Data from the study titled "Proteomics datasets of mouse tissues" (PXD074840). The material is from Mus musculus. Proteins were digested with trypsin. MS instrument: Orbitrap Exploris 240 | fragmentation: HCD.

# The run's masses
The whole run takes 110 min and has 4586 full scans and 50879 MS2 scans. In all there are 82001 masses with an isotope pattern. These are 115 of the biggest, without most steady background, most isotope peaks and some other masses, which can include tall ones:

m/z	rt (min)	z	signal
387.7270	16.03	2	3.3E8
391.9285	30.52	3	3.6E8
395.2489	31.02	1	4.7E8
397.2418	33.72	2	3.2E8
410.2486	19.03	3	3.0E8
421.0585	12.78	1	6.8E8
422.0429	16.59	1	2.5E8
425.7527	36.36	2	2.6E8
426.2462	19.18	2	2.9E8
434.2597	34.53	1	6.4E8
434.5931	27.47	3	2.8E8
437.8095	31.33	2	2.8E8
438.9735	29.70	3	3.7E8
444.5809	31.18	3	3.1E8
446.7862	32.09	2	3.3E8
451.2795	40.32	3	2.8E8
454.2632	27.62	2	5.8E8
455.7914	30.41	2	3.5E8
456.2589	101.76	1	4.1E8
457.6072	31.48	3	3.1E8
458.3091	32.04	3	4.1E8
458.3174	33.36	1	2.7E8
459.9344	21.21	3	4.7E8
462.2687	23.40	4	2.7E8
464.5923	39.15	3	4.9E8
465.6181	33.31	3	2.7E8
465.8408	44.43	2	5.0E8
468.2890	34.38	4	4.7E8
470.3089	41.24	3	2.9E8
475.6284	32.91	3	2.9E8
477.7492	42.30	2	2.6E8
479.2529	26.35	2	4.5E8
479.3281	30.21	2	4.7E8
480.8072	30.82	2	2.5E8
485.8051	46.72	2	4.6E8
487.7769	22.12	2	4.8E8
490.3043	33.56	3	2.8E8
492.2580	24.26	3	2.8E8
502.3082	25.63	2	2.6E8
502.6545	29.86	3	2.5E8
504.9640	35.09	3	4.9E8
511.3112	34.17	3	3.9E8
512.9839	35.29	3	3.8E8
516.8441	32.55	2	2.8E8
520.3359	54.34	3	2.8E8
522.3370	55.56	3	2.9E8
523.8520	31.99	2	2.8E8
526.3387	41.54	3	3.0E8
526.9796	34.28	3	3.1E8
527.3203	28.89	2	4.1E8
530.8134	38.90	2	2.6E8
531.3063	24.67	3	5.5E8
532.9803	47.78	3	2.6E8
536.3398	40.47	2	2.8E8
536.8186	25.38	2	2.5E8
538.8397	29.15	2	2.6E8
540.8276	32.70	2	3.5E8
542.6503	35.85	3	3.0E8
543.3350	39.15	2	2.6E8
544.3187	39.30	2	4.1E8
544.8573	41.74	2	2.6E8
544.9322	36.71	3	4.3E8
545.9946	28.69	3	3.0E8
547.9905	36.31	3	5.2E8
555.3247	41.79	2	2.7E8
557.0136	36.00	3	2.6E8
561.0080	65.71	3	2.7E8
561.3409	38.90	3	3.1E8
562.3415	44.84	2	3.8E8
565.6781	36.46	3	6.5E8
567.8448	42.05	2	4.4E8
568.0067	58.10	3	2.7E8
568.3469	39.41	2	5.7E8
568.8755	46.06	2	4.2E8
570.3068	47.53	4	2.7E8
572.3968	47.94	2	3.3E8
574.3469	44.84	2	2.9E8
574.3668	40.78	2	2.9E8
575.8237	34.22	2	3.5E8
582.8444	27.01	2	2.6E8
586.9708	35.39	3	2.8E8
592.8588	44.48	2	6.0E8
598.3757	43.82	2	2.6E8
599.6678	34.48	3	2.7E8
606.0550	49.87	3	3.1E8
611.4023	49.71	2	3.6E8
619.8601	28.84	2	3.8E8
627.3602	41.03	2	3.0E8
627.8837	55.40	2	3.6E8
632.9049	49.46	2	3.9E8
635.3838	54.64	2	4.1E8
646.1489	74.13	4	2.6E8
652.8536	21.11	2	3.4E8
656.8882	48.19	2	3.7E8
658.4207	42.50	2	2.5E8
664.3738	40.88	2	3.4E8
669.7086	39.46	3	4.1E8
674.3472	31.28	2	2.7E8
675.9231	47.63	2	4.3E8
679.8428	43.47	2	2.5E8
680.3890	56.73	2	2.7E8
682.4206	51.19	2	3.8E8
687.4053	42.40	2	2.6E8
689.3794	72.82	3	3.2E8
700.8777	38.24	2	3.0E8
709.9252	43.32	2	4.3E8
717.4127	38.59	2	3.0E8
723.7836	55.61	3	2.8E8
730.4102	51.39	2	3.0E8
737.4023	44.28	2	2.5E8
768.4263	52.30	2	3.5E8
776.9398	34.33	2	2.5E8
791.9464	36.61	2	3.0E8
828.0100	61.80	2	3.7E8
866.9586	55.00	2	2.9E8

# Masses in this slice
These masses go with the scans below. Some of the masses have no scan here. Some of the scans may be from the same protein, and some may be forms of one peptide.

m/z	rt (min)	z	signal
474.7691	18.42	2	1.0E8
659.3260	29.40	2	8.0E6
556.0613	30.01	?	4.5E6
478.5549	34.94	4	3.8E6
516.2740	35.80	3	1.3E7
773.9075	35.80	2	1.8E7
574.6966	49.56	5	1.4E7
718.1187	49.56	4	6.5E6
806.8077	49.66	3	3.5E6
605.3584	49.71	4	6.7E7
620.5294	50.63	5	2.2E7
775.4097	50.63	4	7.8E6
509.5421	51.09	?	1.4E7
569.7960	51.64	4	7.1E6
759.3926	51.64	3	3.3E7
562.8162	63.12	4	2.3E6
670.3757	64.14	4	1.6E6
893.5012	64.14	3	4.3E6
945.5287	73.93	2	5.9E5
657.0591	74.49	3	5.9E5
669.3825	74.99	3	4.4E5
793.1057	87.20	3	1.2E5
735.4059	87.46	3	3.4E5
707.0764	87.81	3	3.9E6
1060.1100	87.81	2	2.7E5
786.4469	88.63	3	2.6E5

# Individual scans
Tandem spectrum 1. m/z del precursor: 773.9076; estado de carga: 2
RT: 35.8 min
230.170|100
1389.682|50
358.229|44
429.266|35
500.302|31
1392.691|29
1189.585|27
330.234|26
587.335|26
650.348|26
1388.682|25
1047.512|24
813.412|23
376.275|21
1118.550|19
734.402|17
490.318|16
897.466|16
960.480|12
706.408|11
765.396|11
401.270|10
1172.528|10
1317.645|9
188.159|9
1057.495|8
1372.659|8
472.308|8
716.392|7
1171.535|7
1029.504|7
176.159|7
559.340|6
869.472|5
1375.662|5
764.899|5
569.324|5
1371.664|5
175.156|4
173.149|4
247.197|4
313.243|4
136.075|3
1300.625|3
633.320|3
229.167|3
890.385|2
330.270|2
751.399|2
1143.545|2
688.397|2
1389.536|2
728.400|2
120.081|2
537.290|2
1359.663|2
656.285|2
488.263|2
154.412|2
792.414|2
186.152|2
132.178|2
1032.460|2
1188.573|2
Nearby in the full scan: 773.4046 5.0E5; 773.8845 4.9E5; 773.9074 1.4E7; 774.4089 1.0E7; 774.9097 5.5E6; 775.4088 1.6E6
Suggested sequence: (tmt)-QAASFYC(cam)NK(tmt), probability 99%
Peak assignments: tag ion 230.170; b1+ 358.229; b2+ 429.266; b3+ 500.302; y8+ 1189.585; a1+ 330.234; b4+ 587.335; y3+ 650.348; y6+ 1047.512; y4+ 813.412; y1+ 376.275; y7+ 1118.550; b5+ 734.402; y2+ 490.318; b6+ 897.466; y5+ 960.480; a5+ 706.408; precursor-NH3++ 765.396; a2+ 401.270; b7+ 1057.495; a3+ 472.308; b5-H2O+ 716.392; b8+ 1171.535; y6-H2O+ 1029.504; a4+ 559.340; a6+ 869.472; precursor-H2O++ 764.899; b4-H2O+ 569.324; imm Y 136.075; y3-NH3+ 633.320; a8+ 1143.545; imm F 120.081

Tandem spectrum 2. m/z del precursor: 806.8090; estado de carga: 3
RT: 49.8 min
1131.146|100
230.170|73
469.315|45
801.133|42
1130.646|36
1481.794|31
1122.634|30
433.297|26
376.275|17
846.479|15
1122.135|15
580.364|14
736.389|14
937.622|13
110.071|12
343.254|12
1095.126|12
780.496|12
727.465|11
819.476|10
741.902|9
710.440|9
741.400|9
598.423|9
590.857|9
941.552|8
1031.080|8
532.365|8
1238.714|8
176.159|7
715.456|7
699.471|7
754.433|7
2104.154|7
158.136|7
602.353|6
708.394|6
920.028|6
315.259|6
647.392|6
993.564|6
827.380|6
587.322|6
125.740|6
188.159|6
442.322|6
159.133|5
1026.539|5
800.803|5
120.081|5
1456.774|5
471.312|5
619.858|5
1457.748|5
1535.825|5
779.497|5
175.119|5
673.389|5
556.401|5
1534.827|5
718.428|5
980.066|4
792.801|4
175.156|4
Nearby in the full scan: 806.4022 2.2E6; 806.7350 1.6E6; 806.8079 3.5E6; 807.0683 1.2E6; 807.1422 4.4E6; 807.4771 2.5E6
Suggested sequence: (tmt)-IVREPWVEQDK(tmt)FGK(tmt), probability 99%
Peak assignments: tag ion 230.170; y4++ 469.315; precursor-NH3+++ 801.133; b10+ 1481.794; y2+ 433.297; y1+ 376.275; y10++ 846.479; y3+ 580.364; y4+ 937.622; b1+ 343.254; b4+ 727.465; b10++ 13C 741.902; b4-NH3+ 710.440; b10++ 741.400; b3+ 598.423; y6++ 590.857; b8+ 1238.714; a4+ 699.471; b11++ 920.028; a1+ 315.259; b12++ 993.564; b2+ 442.322; precursor-H2O+++ 800.803; imm F 120.081; b8++ 619.858
Likely interfering peptide: (tmt)-M(ox)TDSFTEQADQVTADVGK(tmt) (3+, m/z 806.40): y3+ 532.365; y4+ 647.392; y5+ 718.428; y6+ 819.476; b5+ 827.380

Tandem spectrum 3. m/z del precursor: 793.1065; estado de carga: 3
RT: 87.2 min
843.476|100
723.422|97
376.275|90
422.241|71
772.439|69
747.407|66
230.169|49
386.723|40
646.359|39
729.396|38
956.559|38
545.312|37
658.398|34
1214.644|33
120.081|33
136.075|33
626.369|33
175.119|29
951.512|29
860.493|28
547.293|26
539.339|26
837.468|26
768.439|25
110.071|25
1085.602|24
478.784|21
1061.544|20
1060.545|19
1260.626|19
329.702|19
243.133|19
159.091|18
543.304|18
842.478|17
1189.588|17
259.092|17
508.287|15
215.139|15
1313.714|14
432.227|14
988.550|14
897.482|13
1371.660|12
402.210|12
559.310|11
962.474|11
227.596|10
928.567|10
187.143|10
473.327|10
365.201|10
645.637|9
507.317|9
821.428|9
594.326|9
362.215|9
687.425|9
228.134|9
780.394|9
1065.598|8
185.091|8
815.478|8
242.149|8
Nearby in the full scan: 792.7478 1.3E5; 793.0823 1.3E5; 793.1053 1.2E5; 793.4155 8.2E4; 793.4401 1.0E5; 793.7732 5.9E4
Suggested sequence: (tmt)-SDLLNALEEVINNPSYK(tmt), probability 99%
Peak assignments: b6+ 843.476; y4+ 723.422; y1+ 376.275; b5+ 772.439; tag ion 230.169; b7+ 956.559; b3+ 545.312; b4+ 658.398; b9+ 1214.644; imm Y 136.075; y3+ 626.369; y6+ 951.512; y2+ 539.339; y5+ 837.468; b8+ 1085.602; internal LE 243.133; internal EE 259.092; internal LE-CO 215.139; b10+ 1313.714; b2+ 432.227; a7+ 928.567; y4++ 362.215; internal LN 228.134; internal PS 185.091; a6+ 815.478
Likely interfering peptide: (tmt)-ESTVTLQQAEYEFLSFVR (3+, m/z 792.75): y1+ 175.119; y4+ 508.287; b3+ 547.293; b4+ 646.359; b5+ 747.407; y6+ 768.439; b6+ 860.493; y7+ 897.482; b7+ 988.550; y8+ 1060.545; y9+ 1189.588; y10+ 1260.626

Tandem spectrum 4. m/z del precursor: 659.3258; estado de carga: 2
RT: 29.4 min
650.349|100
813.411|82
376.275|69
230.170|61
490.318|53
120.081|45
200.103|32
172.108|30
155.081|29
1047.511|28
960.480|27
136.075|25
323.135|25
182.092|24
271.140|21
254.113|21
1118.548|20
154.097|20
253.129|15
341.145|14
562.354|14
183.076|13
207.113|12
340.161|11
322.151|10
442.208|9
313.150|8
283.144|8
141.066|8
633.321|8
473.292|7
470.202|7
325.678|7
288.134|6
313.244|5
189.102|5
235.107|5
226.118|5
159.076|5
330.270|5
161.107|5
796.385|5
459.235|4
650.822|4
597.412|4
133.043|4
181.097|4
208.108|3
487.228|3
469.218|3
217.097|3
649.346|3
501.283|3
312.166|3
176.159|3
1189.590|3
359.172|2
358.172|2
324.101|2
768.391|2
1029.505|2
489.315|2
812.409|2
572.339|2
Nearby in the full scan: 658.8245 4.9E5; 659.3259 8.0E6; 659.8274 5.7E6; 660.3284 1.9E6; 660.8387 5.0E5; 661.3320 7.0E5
Relative to scan 1, this peptide measures about 229.16 Da lighter. Recurring here: scan 1's y1+, y2+, y3+, y4+, y5+, y6+, y7+ and y8+. Shifted by that mass: that scan's b2+ to 200.103, b3+ to 271.140, b4+ to 358.172.
Suggested sequence: QAASFYC(cam)NK(tmt), probability 99%
Peak assignments: y3+ 650.349; y4+ 813.411; y1+ 376.275; tag ion 230.170; y2+ 490.318; imm F 120.081; b2+ 200.103; a2+ 172.108; y6+ 1047.511; y5+ 960.480; imm Y 136.075; b2-H2O+ 182.092; b3+ 271.140; b3-NH3+ 254.113; y7+ 1118.548; b3-H2O+ 253.129; b4-NH3+ 341.145; b2-NH3+ 183.076; internal SF-CO 207.113; b4-H2O+ 340.161; internal AS-H2O 141.066; y3-NH3+ 633.321; y2-NH3+ 473.292; internal SF 235.107; internal AS 159.076; y4-NH3+ 796.385; imm C(cam) 133.043; b5-H2O+ 487.228; internal SF-H2O 217.097; y8+ 1189.590; b4+ 358.172; internal YC(cam) 324.101; y6-H2O+ 1029.505

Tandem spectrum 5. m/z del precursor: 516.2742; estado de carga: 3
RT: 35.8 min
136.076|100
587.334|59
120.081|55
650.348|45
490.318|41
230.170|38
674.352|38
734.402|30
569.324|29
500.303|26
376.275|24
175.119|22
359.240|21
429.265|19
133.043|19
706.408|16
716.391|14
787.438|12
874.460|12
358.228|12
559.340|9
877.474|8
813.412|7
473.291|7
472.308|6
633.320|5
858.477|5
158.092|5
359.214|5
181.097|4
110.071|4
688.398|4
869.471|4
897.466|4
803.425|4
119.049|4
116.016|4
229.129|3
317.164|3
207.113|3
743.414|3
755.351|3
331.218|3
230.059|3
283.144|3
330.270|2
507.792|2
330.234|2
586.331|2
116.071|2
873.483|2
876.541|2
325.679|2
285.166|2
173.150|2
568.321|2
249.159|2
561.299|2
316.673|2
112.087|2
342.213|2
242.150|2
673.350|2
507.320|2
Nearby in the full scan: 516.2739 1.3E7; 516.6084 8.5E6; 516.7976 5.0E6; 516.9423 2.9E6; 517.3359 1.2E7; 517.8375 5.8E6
Same neutral mass as scan 1, in a different charge state and at about the same time. Recurring here: that scan's b3+, b4+, b5+, b6+, y1+, y2+, y3+ and y4+.
Suggested sequence: (tmt)-QAASFYC(cam)NK(tmt), probability 99%
Peak assignments: imm Y 136.076; b4+ 587.334; imm F 120.081; y3+ 650.348; y2+ 490.318; tag ion 230.170; b5+ 734.402; b4-H2O+ 569.324; b3+ 500.303; y1+ 376.275; b2+ 429.265; imm C(cam) 133.043; a5+ 706.408; b5-H2O+ 716.391; b1+ 358.228; a4+ 559.340; y4+ 813.412; y2-NH3+ 473.291; a3+ 472.308; y3-NH3+ 633.320; a6+ 869.471; b6+ 897.466; y3-NH3++ 317.164; a1+ 330.234; y3++ 325.679

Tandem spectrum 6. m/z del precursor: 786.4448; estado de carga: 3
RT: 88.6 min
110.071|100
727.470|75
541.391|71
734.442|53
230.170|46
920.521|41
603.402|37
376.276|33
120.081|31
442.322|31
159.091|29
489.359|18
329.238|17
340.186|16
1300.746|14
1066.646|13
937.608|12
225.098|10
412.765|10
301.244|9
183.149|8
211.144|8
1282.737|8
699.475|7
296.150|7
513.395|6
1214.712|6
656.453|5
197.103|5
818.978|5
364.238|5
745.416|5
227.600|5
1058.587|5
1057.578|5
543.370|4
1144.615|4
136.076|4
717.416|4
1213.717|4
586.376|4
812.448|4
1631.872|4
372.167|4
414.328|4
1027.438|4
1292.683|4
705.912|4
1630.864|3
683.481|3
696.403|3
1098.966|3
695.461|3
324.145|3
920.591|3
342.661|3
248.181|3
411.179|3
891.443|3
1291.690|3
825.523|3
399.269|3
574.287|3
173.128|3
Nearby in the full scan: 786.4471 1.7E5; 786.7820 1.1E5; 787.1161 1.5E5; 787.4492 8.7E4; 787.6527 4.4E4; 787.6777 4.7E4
Suggested sequence: (tmt)-VLVWPLEFSHWMNLK(tmt), probability 99%
Peak assignments: imm H 110.071; b4+ 727.470; b3+ 541.391; y4+ 734.442; tag ion 230.170; y5+ 920.521; y3+ 603.402; y1+ 376.276; imm F 120.081; b2+ 442.322; imm W 159.091; y2+ 489.359; b1+ 329.238; internal PLE 340.186; b9+ 1300.746; b7+ 1066.646; b6+ 937.608; internal SH 225.098; a1+ 301.244; internal PL-CO 183.149; internal PL 211.144; b9-H2O+ 1282.737; a4+ 699.475; internal HW-CO 296.150; a3+ 513.395; b8+ 13C 1214.712; internal SH-CO 197.103; y6+ 13C 1058.587; y6+ 1057.578; y7+ 1144.615; y4-NH3+ 717.416; b8+ 1213.717; y3-NH3+ 586.376; b11++ 812.448; y11+ 13C 1631.872; internal FSH 372.167; a2+ 414.328; y8+ 13C 1292.683; y11+ 1630.864; internal HW 324.145; internal SHW 411.179; y8+ 1291.690; internal PLEFS 574.287

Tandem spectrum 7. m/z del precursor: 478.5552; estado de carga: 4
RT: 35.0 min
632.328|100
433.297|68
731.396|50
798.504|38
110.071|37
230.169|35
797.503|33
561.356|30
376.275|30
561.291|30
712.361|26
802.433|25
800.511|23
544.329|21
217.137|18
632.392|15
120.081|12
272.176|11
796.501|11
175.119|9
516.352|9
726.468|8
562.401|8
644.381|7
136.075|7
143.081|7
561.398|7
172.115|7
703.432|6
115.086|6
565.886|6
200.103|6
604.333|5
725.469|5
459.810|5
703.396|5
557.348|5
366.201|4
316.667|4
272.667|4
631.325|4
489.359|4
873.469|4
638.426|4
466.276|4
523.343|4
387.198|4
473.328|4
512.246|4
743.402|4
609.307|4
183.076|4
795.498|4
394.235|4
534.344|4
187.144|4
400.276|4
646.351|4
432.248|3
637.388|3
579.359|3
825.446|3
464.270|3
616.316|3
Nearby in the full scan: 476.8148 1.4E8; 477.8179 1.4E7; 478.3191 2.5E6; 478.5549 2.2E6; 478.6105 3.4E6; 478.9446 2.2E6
Suggested sequence: (tmt)-EVVSHVIK(tmt)QGK(tmt), probability 99%
Peak assignments: y2+ 433.297; imm H 110.071; tag ion 230.169; y3+ 561.356; y1+ 376.275; y3-NH3+ 544.329; y5++ 516.352; b4+ 644.381; y6++ 565.886; y4++ 459.810; b3+ 557.348; y3-NH3++ 272.667

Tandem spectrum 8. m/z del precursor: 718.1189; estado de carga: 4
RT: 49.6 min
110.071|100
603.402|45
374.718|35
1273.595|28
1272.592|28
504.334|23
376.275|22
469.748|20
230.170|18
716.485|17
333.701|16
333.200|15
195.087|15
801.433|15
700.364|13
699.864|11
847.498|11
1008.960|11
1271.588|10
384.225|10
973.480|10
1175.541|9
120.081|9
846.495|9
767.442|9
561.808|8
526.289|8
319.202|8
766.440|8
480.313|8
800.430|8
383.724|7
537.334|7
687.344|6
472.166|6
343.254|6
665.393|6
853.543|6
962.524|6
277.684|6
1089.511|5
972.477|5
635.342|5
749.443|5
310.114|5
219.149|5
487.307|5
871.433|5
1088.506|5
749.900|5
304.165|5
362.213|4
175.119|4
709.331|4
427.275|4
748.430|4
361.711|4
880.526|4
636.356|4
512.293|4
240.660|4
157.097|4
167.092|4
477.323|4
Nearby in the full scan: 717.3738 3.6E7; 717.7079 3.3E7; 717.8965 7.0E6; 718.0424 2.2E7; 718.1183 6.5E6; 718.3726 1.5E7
Suggested sequence: HGDGVK(tmt)DIAFEVEDC(cam)DHIVQK(tmt), probability 99%
Peak assignments: imm H 110.071; y3+ 603.402; y2+ 504.334; y1+ 376.275; b7++ 469.748; tag ion 230.170; y4+ 716.485; b2+ 195.087; b11++ 13C 700.364; b11++ 699.864; b16++ 1008.960; imm F 120.081; b9++ 561.808; b8++ 526.289; y5+ 853.543; b10++ 635.342; b3+ 310.114; y2-NH3+ 487.307; b14++ 871.433; y5++ 427.275; internal GV 157.097; a2+ 167.092

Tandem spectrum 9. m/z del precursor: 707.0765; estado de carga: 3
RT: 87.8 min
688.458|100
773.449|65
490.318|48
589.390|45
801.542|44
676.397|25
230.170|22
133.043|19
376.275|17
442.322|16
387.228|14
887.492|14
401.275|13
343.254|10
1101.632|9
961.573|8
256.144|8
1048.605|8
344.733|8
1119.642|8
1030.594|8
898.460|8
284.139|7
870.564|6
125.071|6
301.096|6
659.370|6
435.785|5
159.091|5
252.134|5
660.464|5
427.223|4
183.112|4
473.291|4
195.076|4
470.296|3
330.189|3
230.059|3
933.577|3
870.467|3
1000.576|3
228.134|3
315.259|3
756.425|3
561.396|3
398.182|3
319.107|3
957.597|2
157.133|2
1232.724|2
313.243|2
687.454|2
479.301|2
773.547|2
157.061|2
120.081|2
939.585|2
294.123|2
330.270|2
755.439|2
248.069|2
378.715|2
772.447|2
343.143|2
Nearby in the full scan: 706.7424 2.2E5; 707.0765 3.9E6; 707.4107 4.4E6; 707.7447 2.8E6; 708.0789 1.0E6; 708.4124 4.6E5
Suggested sequence: (tmt)-IVFVLC(cam)SALNPWNK(tmt), probability 99%
Peak assignments: b4+ 688.458; y4+ 773.449; y2+ 490.318; b3+ 589.390; b5+ 801.542; y3+ 676.397; tag ion 230.170; imm C(cam) 133.043; y1+ 376.275; b2+ 442.322; y4++ 387.228; y5+ 887.492; b1+ 343.254; b8-H2O+ 1101.632; b6+ 961.573; internal PW-CO 256.144; b7+ 1048.605; b8+ 1119.642; b7-H2O+ 1030.594; internal PW 284.139; internal C(cam)SA-H2O 301.096; y3-NH3+ 659.370; imm W 159.091; a4+ 660.464; y2-NH3+ 473.291; y3-NH3++ 330.189; internal C(cam)S-H2O 230.059; a6+ 933.577; y5-NH3+ 870.467; y6+ 1000.576; internal LN 228.134; a1+ 315.259; y4-NH3+ 756.425; a3+ 561.396; internal NPW 398.182; internal C(cam)SA 319.107; b9+ 1232.724; a5+ 773.547; imm F 120.081; y4-H2O+ 755.439; internal C(cam)S 248.069; y4-NH3++ 378.715

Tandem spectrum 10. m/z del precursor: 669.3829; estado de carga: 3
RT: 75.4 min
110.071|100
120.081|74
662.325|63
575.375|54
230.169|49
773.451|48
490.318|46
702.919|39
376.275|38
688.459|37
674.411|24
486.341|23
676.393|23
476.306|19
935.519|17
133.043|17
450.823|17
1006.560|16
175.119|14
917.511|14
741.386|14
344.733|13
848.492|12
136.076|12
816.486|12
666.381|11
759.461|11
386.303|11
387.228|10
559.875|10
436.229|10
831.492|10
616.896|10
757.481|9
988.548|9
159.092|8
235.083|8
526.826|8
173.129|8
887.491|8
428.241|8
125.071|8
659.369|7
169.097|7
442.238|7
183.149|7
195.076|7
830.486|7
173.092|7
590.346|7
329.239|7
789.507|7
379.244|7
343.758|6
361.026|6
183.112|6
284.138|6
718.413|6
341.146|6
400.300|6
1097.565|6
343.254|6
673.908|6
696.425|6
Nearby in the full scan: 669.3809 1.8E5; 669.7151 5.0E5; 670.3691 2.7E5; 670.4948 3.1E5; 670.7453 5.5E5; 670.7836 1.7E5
Against scan 9, the neutral mass is about 113.08 Da lighter. Recurring here: scan 9's y1+, y2+, y3+, y4+, y4++ and y5+. Moved by the same mass: scan 9's b2+ to 329.239 (b1+ here), b3+ to 476.306 (b2+ here), b4+ to 575.375 (b3+ here), b5+ to 688.459 (b4+ here), b6+ to 848.492 (b5+ here).
Suggested sequence: (tmt)-VFVLC(cam)SALNPWNK(tmt), probability 99%
Peak assignments: imm F 120.081; b3+ 575.375; tag ion 230.169; y4+ 773.451; y2+ 490.318; y1+ 376.275; b4+ 688.459; y3+ 676.393; b2+ 476.306; b6+ 935.519; imm C(cam) 133.043; b7+ 1006.560; b6-H2O+ 917.511; b5+ 848.492; y4++ 387.228; b7-H2O+ 988.548; imm W 159.092; y5+ 887.491; y3-NH3+ 659.369; b5-H2O+ 830.486; b1+ 329.239; internal PW 284.138

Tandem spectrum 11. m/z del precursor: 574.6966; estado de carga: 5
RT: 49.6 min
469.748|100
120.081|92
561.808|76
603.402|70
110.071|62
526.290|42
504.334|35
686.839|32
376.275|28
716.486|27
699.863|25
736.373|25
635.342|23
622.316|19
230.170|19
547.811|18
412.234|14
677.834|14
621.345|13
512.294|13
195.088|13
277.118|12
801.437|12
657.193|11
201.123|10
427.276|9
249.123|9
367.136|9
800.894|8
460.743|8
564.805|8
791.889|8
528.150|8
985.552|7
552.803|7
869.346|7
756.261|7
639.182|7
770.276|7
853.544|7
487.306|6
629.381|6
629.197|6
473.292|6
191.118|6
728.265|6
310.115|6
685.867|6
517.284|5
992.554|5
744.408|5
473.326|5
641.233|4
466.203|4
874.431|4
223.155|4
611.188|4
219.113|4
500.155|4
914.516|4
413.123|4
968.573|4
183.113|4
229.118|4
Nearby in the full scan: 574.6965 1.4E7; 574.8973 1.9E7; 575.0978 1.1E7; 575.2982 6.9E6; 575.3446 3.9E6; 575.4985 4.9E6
Same neutral mass as scan 8, at another charge and at about the same time. Recurring here: scan 8's b10++, b11++, y1+, y2+, y3+, y4+, y5+ and y5++.
Suggested sequence: HGDGVK(tmt)DIAFEVEDC(cam)DHIVQK(tmt), probability 99%
Peak assignments: b7++ 469.748; imm F 120.081; b9++ 561.808; y3+ 603.402; imm H 110.071; b8++ 526.290; y2+ 504.334; y9++ 686.839; y1+ 376.275; y4+ 716.486; b11++ 699.863; y10++ 736.373; b10++ 635.342; y8++ 622.316; tag ion 230.170; b6++ 412.234; y9-H2O++ 677.834; b2+ 195.088; internal FE 277.118; internal DI-CO 201.123; y5++ 427.276; internal FE-CO 249.123; b4+ 367.136; y11++ 800.894; b7-H2O++ 460.743; y7++ 564.805; y11-H2O++ 791.889; internal DC(cam)DH 528.150; b9-H2O++ 552.803; y5+ 853.544; y2-NH3+ 487.306; internal DGVK(tmt) 629.381; internal K(tmt)D 473.292; internal AF-CO 191.118; b3+ 310.115; b8-H2O++ 517.284; b5+ 466.203; y12++ 874.431; internal AF 219.113; internal C(cam)DH 413.123; y6+ 968.573; internal DI 229.118

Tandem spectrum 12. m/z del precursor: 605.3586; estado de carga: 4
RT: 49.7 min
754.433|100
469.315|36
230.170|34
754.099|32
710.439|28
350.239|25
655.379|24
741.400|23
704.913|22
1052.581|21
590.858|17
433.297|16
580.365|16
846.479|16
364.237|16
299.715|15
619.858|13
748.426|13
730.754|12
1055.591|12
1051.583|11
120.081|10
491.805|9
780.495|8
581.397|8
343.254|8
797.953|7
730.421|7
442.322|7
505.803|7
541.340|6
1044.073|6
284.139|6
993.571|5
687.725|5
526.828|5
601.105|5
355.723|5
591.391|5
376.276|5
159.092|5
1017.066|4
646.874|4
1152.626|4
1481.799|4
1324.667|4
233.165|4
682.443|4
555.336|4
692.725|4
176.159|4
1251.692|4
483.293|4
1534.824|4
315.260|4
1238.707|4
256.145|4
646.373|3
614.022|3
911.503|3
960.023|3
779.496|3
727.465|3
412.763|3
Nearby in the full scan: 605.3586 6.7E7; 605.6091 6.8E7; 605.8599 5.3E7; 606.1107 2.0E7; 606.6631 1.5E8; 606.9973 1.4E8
Same neutral mass as scan 2, at another charge and at about the same time. Shared peaks include scan 2's b10++, b12++, y1+, y2+, y3+, y4++, y6++ and y10++.
Suggested sequence: (tmt)-IVREPWVEQDK(tmt)FGK(tmt), probability 99%
Peak assignments: y4++ 469.315; tag ion 230.170; b4-NH3+ 710.439; y7++ 655.379; b10++ 741.400; y8++ 704.913; y6++ 590.858; y2+ 433.297; y3+ 580.365; y10++ 846.479; b4++ 364.237; b3++ 299.715; b8++ 619.858; imm F 120.081; b3-NH3+ 581.397; b1+ 343.254; y9++ 797.953; b2+ 442.322; b6++ 505.803; internal PW 284.139; b12++ 993.571; y5++ 526.828; precursor-NH3++++ 601.105; b4-NH3++ 355.723; y1+ 376.276; imm W 159.092; y7-H2O++ 13C 646.874; b10+ 1481.799; b7++ 555.336; y13+++ 692.725; a1+ 315.260; b8+ 1238.707; internal PW-CO 256.145; y7-H2O++ 646.373; b4+ 727.465; b5++ 412.763

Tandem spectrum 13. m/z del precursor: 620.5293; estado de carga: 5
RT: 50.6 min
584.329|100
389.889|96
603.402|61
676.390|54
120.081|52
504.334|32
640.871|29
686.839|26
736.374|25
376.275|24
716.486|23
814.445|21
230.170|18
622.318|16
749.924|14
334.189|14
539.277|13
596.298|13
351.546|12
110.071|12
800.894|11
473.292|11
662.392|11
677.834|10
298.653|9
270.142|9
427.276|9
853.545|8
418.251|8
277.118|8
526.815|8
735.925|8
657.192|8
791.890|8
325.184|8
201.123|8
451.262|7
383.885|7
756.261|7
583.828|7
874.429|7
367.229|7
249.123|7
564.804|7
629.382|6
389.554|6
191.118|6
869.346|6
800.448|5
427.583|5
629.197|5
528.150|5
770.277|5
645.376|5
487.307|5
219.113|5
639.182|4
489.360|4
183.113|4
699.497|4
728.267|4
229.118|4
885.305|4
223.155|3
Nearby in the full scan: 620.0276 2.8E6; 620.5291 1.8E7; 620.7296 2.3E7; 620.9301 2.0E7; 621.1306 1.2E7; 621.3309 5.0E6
Against scan 11, the neutral mass is about 229.16 Da heavier. The peaks in common include scan 11's y5+, y5++, y7++, y8++, y9++, y10++, y11++ and y12++. Shifted by that mass, divided by the ion's charge: that scan's b3+ to 539.277, b4+ to 596.298, b6++ to 526.815, b7++ to 584.329, b8++ to 640.871.
Suggested sequence: (tmt)-HGDGVK(tmt)DIAFEVEDC(cam)DHIVQK(tmt), probability 99%
Peak assignments: b7++ 584.329; b7+++ 389.889; y3+ 603.402; b9++ 676.390; imm F 120.081; y2+ 504.334; b8++ 640.871; y9++ 686.839; y10++ 736.374; y1+ 376.275; y4+ 716.486; b11++ 814.445; tag ion 230.170; y8++ 622.318; b10++ 749.924; b3+ 539.277; b4+ 596.298; b6+++ 351.546; imm H 110.071; y11++ 800.894; internal K(tmt)D 473.292; y9-H2O++ 677.834; b4++ 298.653; b3++ 270.142; y5++ 427.276; y5+ 853.545; internal FE 277.118; b6++ 526.815; y11-H2O++ 791.890; internal DI-CO 201.123; b9+++ 451.262; y12++ 874.429; b1+ 367.229; internal FE-CO 249.123; y7++ 564.804; internal DGVK(tmt) 629.382; internal AF-CO 191.118; b8+++ 427.583; internal DC(cam)DH 528.150; y2-NH3+ 487.307; internal AF 219.113; internal DI 229.118

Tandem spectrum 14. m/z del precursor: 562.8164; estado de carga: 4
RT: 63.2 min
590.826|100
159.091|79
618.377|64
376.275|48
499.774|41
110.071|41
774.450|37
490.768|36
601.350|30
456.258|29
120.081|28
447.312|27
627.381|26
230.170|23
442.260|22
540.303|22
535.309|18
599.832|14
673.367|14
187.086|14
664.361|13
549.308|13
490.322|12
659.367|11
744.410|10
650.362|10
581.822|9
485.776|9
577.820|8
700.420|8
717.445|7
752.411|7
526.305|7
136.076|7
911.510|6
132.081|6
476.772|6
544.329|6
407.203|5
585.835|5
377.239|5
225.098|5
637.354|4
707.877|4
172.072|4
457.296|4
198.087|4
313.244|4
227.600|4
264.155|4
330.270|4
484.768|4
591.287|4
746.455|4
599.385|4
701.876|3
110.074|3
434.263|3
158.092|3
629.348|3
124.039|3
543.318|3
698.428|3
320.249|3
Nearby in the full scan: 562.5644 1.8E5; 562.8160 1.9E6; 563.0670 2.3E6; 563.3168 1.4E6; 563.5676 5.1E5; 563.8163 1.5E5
Suggested sequence: (tmt)-FLHFHSVTFWVGNAK(tmt), probability 99%
Peak assignments: b8-H2O++ 590.826; imm W 159.091; y4+ 618.377; y1+ 376.275; b6++ 499.774; imm H 110.071; b4+ 774.450; b6-H2O++ 490.768; y4-NH3+ 601.350; b5++ 456.258; imm F 120.081; y2+ 447.312; b3+ 627.381; tag ion 230.170; b7-H2O++ 540.303; b8++ 599.832; b9++ 673.367; b9-H2O++ 664.361; b7++ 549.308; b2+ 490.322; y5-NH3+ 700.420; y5+ 717.445; b5+ 911.510; y3-NH3+ 544.329; b1+ 377.239; internal HS 225.098; internal GN 172.072; a4+ 746.455; a3+ 599.385

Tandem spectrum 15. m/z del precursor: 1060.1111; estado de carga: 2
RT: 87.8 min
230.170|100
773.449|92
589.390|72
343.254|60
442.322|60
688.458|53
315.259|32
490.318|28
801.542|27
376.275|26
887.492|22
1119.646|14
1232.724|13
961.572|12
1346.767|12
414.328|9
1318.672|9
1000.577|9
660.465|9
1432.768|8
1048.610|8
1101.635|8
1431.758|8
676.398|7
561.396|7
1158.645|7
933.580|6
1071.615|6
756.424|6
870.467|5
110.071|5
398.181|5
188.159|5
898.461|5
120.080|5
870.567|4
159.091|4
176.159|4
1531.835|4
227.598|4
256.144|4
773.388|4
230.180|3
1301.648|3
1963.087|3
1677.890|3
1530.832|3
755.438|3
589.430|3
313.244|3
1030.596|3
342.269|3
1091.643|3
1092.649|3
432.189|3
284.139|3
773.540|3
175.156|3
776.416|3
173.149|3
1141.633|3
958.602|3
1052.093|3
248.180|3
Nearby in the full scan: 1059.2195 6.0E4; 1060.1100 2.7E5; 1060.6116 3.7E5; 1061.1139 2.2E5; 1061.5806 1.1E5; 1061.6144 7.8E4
The same neutral mass as scan 9, at another charge and at about the same time. Shared peaks include scan 9's b8+, b9+, y1+, y2+, y3+, y4+, y5+ and y6+.
Suggested sequence: (tmt)-IVFVLC(cam)SALNPWNK(tmt), probability 99%
Peak assignments: tag ion 230.170; y4+ 773.449; b3+ 589.390; b1+ 343.254; b2+ 442.322; b4+ 688.458; a1+ 315.259; y2+ 490.318; b5+ 801.542; y1+ 376.275; y5+ 887.492; b8+ 1119.646; b9+ 1232.724; b6+ 961.572; b10+ 1346.767; a2+ 414.328; y9+ 1318.672; y6+ 1000.577; a4+ 660.465; y10+ 13C 1432.768; b7+ 1048.610; b8-H2O+ 1101.635; y10+ 1431.758; y3+ 676.398; a3+ 561.396; y8+ 1158.645; a6+ 933.580; y7+ 1071.615; y4-NH3+ 756.424; y5-NH3+ 870.467; internal NPW 398.181; imm F 120.080; imm W 159.091; y11+ 13C 1531.835; internal PW-CO 256.144; y9-NH3+ 1301.648; y12+ 1677.890; y11+ 1530.832; y4-H2O+ 755.438; b7-H2O+ 1030.596; a8+ 1091.643; a8+ 13C 1092.649; internal LC(cam)SA 432.189; internal PW 284.139

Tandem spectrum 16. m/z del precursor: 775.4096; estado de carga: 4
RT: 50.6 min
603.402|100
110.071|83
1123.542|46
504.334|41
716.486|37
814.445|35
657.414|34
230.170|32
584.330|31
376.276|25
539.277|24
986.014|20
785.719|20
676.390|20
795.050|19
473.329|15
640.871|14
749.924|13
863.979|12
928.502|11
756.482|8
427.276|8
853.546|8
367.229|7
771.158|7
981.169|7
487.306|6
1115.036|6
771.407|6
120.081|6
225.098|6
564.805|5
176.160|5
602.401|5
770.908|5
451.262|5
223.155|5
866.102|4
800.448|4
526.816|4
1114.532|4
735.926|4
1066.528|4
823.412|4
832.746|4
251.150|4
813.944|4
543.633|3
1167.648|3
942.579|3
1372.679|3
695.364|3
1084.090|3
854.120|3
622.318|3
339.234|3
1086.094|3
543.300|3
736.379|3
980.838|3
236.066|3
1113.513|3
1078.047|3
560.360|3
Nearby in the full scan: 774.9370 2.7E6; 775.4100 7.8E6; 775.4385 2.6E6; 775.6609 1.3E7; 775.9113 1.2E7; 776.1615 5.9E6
Same neutral mass as scan 13, in a different charge state and at about the same time. Shared peaks include scan 13's y2+, y3+, y4+, y5+, y5++, y7++, y8++ and y10++.
Suggested sequence: (tmt)-HGDGVK(tmt)DIAFEVEDC(cam)DHIVQK(tmt), probability 99%
Peak assignments: y3+ 603.402; imm H 110.071; b16++ 1123.542; y2+ 504.334; y4+ 716.486; b11++ 814.445; internal K(tmt)DIA 657.414; tag ion 230.170; b7++ 584.330; y1+ 376.276; b3+ 539.277; b14++ 986.014; b9++ 676.390; b17+++ 795.050; b8++ 640.871; b10++ 749.924; b12++ 863.979; b13++ 928.502; y5++ 427.276; y5+ 853.546; b1+ 367.229; precursor-NH3++++ 771.158; y2-NH3+ 487.306; b16-NH3++ 1115.036; precursor-NH3++++ 13C 771.407; imm F 120.081; y7++ 564.805; precursor-H2O++++ 770.908; b9+++ 451.262; internal HI-CO 223.155; b6++ 526.816; b16-H2O++ 1114.532; b18+++ 832.746; internal HI 251.150; b11+++ 13C 543.633; b7+ 1167.648; y9+ 1372.679; b5+ 695.364; y18+++ 854.120; y8++ 622.318; a1+ 339.234; b11+++ 543.300; y10++ 736.379

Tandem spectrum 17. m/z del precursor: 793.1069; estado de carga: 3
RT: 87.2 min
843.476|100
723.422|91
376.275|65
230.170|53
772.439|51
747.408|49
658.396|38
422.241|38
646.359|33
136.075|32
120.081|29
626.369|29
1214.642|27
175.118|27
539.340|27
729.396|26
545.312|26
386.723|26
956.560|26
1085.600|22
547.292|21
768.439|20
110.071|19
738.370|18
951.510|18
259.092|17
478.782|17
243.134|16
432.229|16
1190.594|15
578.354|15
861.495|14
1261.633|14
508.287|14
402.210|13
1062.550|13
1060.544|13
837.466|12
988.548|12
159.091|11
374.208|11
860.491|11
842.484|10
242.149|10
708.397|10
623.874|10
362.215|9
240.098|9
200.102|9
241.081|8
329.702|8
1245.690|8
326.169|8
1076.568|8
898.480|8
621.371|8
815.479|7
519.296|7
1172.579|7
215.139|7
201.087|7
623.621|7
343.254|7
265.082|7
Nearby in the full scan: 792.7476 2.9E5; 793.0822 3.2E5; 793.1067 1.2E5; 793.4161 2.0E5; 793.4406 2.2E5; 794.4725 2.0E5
The same precursor as scan 3 and at about the same time. Shared peaks include scan 3's b9+, y1+, y2+, y3+, y4+, y4++, y5+ and y6+.
Suggested sequence: (tmt)-SDLLNALEEVINNPSYK(tmt), probability 99%
Peak assignments: b6+ 843.476; y4+ 723.422; y1+ 376.275; tag ion 230.170; b5+ 772.439; b4+ 658.396; imm Y 136.075; y3+ 626.369; b9+ 1214.642; y2+ 539.340; b3+ 545.312; b7+ 956.560; b8+ 1085.600; y6+ 951.510; internal EE 259.092; internal LE 243.134; b2+ 432.229; y5+ 837.466; y4++ 362.215; internal EE-H2O 241.081; a6+ 815.479; internal LE-CO 215.139
Likely interfering peptide: (tmt)-ESTVTLQQAEYEFLSFVR (3+, m/z 792.75): y1+ 175.118; y4+ 508.287; b3+ 547.292; y5+ 621.371; b4+ 646.359; b5+ 747.408; y6+ 768.439; b6+ 860.491; b7+ 988.548; y8+ 1060.544

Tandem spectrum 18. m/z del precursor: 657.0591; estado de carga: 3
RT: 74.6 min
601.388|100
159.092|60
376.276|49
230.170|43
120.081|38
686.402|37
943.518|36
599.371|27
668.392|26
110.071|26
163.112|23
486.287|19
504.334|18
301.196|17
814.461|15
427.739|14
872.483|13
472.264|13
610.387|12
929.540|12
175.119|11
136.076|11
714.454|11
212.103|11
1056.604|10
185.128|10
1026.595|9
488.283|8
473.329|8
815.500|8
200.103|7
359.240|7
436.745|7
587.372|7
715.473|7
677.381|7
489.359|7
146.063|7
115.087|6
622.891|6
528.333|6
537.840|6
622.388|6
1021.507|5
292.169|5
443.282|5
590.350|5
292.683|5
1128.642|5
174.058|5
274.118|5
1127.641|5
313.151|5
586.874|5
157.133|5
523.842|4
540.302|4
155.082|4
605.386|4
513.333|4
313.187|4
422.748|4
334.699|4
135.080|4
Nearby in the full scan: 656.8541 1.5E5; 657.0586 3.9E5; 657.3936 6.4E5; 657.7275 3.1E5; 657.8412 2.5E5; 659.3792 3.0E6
Suggested sequence: (tmt)-ANAISWALAQIPQK(tmt), probability 99%
Peak assignments: y3+ 601.388; imm W 159.092; y1+ 376.276; tag ion 230.170; b5+ 686.402; b7+ 943.518; b4+ 599.371; b5-H2O+ 668.392; b3+ 486.287; y2+ 504.334; y3++ 301.196; b6+ 872.483; b8+ 1056.604; internal AI 185.128; internal AQ 200.103; y3-NH3++ 292.683; b9+ 13C 1128.642; internal SW 274.118; b9+ 1127.641; internal AI-CO 157.133; internal LAQ 313.187

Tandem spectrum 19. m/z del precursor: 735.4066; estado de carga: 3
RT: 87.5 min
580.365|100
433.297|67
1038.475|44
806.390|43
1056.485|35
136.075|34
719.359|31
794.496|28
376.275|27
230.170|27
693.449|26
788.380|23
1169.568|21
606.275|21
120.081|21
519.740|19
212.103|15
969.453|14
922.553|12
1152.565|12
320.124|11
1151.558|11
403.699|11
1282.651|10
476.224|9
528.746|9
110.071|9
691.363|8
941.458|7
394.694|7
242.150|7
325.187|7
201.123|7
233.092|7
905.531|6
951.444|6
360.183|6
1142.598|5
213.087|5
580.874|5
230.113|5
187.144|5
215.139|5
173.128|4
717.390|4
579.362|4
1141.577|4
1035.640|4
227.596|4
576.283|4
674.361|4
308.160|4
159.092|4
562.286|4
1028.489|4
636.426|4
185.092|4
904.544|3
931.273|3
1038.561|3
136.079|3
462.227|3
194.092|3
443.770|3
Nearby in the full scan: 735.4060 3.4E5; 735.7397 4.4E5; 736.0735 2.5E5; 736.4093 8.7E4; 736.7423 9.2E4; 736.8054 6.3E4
Suggested sequence: (tmt)-DTC(cam)LSYSLLQTLFGK(tmt), probability 99%
Peak assignments: y3+ 580.365; y2+ 433.297; b7-H2O+ 1038.475; b5+ 806.390; b7+ 1056.485; imm Y 136.075; b4+ 719.359; y5+ 794.496; y1+ 376.275; tag ion 230.170; y4+ 693.449; b5-H2O+ 788.380; b8+ 1169.568; b3+ 606.275; imm F 120.081; internal QT-H2O 212.103; b6+ 969.453; y6+ 922.553; b8-H2O+ 13C 1152.565; b8-H2O+ 1151.558; b9+ 1282.651; a4+ 691.363; a6+ 941.458; internal LQ 242.150; internal LS 201.123; y6-NH3+ 905.531; b6-H2O+ 951.444; internal QT 230.113; internal TL-CO 187.144; internal TL 215.139; internal LS-CO 173.128; a8+ 1141.577; y7+ 1035.640; a7+ 1028.489; y6-H2O+ 904.544

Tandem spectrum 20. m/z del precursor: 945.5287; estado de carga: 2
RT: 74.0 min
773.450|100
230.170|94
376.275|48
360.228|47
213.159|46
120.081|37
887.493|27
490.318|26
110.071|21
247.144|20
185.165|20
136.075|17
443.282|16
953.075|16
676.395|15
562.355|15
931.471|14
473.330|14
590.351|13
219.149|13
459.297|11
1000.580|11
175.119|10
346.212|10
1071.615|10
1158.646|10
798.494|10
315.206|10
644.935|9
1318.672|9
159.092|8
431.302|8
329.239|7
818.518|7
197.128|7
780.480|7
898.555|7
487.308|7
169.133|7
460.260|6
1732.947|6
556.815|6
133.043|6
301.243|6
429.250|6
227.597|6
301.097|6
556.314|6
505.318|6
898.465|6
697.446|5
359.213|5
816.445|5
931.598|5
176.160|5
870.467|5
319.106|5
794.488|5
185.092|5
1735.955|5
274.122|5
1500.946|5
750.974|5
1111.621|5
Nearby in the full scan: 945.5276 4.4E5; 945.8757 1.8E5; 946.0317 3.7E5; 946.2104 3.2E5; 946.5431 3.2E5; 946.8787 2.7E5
Compared with scan 15, this peptide measures about 229.16 Da lighter. Recurring here: that scan's y2+, y3+, y4+, y5+, y6+, y7+, y8+ and y9+. Shifted by that mass: scan 15's b2+ to 213.159, b3+ to 360.228, b4+ to 459.297.
Suggested sequence: IVFVLC(cam)SALNPWNK(tmt), probability 99%
Peak assignments: y4+ 773.450; tag ion 230.170; y1+ 376.275; b3+ 360.228; b2+ 213.159; imm F 120.081; y5+ 887.493; y2+ 490.318; internal VF 247.144; a2+ 185.165; y3+ 676.395; internal VF-CO 219.149; b4+ 459.297; y6+ 1000.580; internal VFV 346.212; y7+ 1071.615; y8+ 1158.646; y9+ 1318.672; imm W 159.092; a4+ 431.302; imm C(cam) 133.043; internal C(cam)SA-H2O 301.097; y5-NH3+ 870.467; internal C(cam)SA 319.106; internal LC(cam) 274.122

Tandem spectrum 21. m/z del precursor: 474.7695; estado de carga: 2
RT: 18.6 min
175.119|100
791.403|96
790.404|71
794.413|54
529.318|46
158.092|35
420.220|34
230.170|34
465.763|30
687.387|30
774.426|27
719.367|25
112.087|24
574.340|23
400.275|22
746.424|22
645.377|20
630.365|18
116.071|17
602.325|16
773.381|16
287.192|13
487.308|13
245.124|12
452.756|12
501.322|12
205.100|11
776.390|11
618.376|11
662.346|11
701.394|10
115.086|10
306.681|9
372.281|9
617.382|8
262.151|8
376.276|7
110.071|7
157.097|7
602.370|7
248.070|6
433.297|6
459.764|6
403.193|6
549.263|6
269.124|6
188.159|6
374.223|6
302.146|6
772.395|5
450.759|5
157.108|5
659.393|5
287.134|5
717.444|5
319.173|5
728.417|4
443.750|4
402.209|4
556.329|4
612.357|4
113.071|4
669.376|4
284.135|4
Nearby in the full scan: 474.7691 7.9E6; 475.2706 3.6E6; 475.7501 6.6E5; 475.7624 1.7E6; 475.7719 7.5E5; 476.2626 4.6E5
Suggested sequence: (tmt)-GLETGSR, probability 99%
Peak assignments: y1+ 175.119; b3+ 529.318; y1-NH3+ 158.092; y4+ 420.220; tag ion 230.170; precursor-H2O++ 465.763; b5+ 687.387; b6+ 774.426; imm R-NH3 112.087; b2+ 400.275; a6+ 746.424; b4+ 630.365; b1+ 287.192; y2-NH3+ 245.124; a3+ 501.322; y6+ 662.346; a2+ 372.281; y2+ 262.151; a4+ 602.370; y4-NH3+ 403.193; y5+ 549.263; y3-NH3+ 302.146; y1-H2O+ 157.108; a5+ 659.393; y3+ 319.173; y4-H2O+ 402.209; b4-H2O+ 612.357; b5-H2O+ 669.376

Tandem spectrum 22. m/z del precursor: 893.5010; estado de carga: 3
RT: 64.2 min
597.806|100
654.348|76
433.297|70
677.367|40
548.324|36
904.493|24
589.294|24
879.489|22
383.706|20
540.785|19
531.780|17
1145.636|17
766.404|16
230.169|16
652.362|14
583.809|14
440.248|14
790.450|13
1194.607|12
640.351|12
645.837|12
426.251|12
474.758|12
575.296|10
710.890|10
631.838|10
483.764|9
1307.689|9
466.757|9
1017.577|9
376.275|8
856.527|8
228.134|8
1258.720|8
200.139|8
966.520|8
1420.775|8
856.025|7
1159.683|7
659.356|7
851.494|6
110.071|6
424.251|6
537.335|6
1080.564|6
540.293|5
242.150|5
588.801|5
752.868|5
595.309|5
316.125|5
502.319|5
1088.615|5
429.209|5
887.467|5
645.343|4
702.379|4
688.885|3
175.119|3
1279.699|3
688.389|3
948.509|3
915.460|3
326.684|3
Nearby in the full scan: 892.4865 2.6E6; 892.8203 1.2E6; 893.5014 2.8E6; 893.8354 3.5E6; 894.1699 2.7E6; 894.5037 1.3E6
Suggested sequence: (tmt)-GHLDNISNNLLIGAINIENGK(tmt) isolated at M+1, probability 90%
Peak assignments: b9++ 597.806; b10++ 654.348; y2+ 433.297; b9-NH3++ 589.294; b6+ 879.489; b5++ 383.706; b8++ 540.785; b8-H2O++ 531.780; b5+ 766.404; tag ion 230.169; b4+ 652.362; b6++ 440.248; b9+ 1194.607; b10-NH3++ 645.837; b7-H2O++ 474.758; b11++ 710.890; b7++ 483.764; b10+ 1307.689; y1+ 376.275; internal NI 228.134; internal NI-CO 200.139; b7+ 966.520; b11+ 1420.775; y4-NH3+ 659.356; a6+ 851.494; imm H 110.071; b2+ 424.251; b3+ 537.335; b8+ 1080.564; internal IGA 242.150; b9-H2O++ 588.801; internal SNN 316.125; internal NISN 429.209; b10-H2O++ 645.343; b11-NH3++ 702.379; a10+ 1279.699; b7-H2O+ 948.509; b4++ 326.684

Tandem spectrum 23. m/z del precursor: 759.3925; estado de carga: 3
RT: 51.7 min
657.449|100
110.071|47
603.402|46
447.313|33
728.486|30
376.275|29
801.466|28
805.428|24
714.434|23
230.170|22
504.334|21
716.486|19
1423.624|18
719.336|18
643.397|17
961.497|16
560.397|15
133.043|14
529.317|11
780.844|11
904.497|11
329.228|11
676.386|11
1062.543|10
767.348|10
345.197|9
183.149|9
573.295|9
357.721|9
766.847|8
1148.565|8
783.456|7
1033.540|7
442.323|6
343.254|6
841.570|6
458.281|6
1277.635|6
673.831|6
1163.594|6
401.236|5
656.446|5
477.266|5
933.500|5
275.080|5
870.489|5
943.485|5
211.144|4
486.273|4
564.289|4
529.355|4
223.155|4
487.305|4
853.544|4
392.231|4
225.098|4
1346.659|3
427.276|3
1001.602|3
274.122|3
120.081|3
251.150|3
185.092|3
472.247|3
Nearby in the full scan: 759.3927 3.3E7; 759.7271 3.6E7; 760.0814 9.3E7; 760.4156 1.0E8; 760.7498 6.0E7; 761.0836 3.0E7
Against scan 8, this peptide measures about 593.29 Da lighter. The peaks in common include that scan's y1+, y2+, y3+, y4+, y5+ and y5++.
Suggested sequence: (tmt)-DIAFEVEDC(cam)DHIVQK(tmt), probability 99%
Peak assignments: imm H 110.071; y3+ 603.402; y1+ 376.275; b5+ 805.428; tag ion 230.170; y2+ 504.334; y4+ 716.486; b10+ 1423.624; imm C(cam) 133.043; b3+ 529.317; b11++ 780.844; b6+ 904.497; b4+ 676.386; b1+ 345.197; b8+ 1148.565; b7+ 1033.540; b2+ 458.281; y2-NH3+ 487.305; y5+ 853.544; y5++ 427.276; imm F 120.081

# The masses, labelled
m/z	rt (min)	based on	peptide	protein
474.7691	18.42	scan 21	(tmt)-GLETGSR	Hpd
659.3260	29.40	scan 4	QAASFYC(cam)NK(tmt)	Hpd
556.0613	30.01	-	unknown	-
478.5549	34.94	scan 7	(tmt)-EVVSHVIK(tmt)QGK(tmt)	Hpd
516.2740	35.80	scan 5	(tmt)-QAASFYC(cam)NK(tmt)	Hpd
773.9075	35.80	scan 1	(tmt)-QAASFYC(cam)NK(tmt)	Hpd
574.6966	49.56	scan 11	HGDGVK(tmt)DIAFEVEDC(cam)DHIVQK(tmt)	Hpd
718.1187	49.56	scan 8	HGDGVK(tmt)DIAFEVEDC(cam)DHIVQK(tmt)	Hpd
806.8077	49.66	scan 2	(tmt)-IVREPWVEQDK(tmt)FGK(tmt)	Hpd
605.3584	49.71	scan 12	(tmt)-IVREPWVEQDK(tmt)FGK(tmt)	Hpd
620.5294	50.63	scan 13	(tmt)-HGDGVK(tmt)DIAFEVEDC(cam)DHIVQK(tmt)	Hpd
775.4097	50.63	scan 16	(tmt)-HGDGVK(tmt)DIAFEVEDC(cam)DHIVQK(tmt)	Hpd
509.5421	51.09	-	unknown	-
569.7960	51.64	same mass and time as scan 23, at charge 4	(tmt)-DIAFEVEDC(cam)DHIVQK(tmt)	Hpd
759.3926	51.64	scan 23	(tmt)-DIAFEVEDC(cam)DHIVQK(tmt)	Hpd
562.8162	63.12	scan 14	(tmt)-FLHFHSVTFWVGNAK(tmt)	Hpd
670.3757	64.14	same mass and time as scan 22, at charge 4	(tmt)-GHLDNISNNLLIGAINIENGK(tmt) isolated at M+1	Aco2
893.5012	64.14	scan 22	(tmt)-GHLDNISNNLLIGAINIENGK(tmt) isolated at M+1	Aco2
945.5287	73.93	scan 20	IVFVLC(cam)SALNPWNK(tmt)	Hpd
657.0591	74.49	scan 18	(tmt)-ANAISWALAQIPQK(tmt)	Ugt2b35
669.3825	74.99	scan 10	(tmt)-VFVLC(cam)SALNPWNK(tmt)	Hpd
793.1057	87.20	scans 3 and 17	(tmt)-SDLLNALEEVINNPSYK(tmt)	Ugt2b35
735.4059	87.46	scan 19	(tmt)-DTC(cam)LSYSLLQTLFGK(tmt)	Ugt2b35
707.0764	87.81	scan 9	(tmt)-IVFVLC(cam)SALNPWNK(tmt)	Hpd
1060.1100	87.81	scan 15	(tmt)-IVFVLC(cam)SALNPWNK(tmt)	Hpd
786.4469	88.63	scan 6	(tmt)-VLVWPLEFSHWMNLK(tmt)	Ugt2b35

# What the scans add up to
- Scans 1, 2, 4, 5, 7, 8, 9, 10, 11, 12, 13, 14, 15, 16, 20, 21 and 23: 9 peptides of 4-hydroxyphenylpyruvate dioxygenase (Hpd, P49429). These scans cover residues 16-39, 49-80, 89-109 and 117-130 of its 393 residues.
- Scans 3, 6, 17, 18 and 19: 4 peptides of UDP-glucuronosyltransferase (Ugt2b35, Q8BJL9). These scans cover residues 26-40, 104-118, 321-334 and 423-439 of its 529 residues.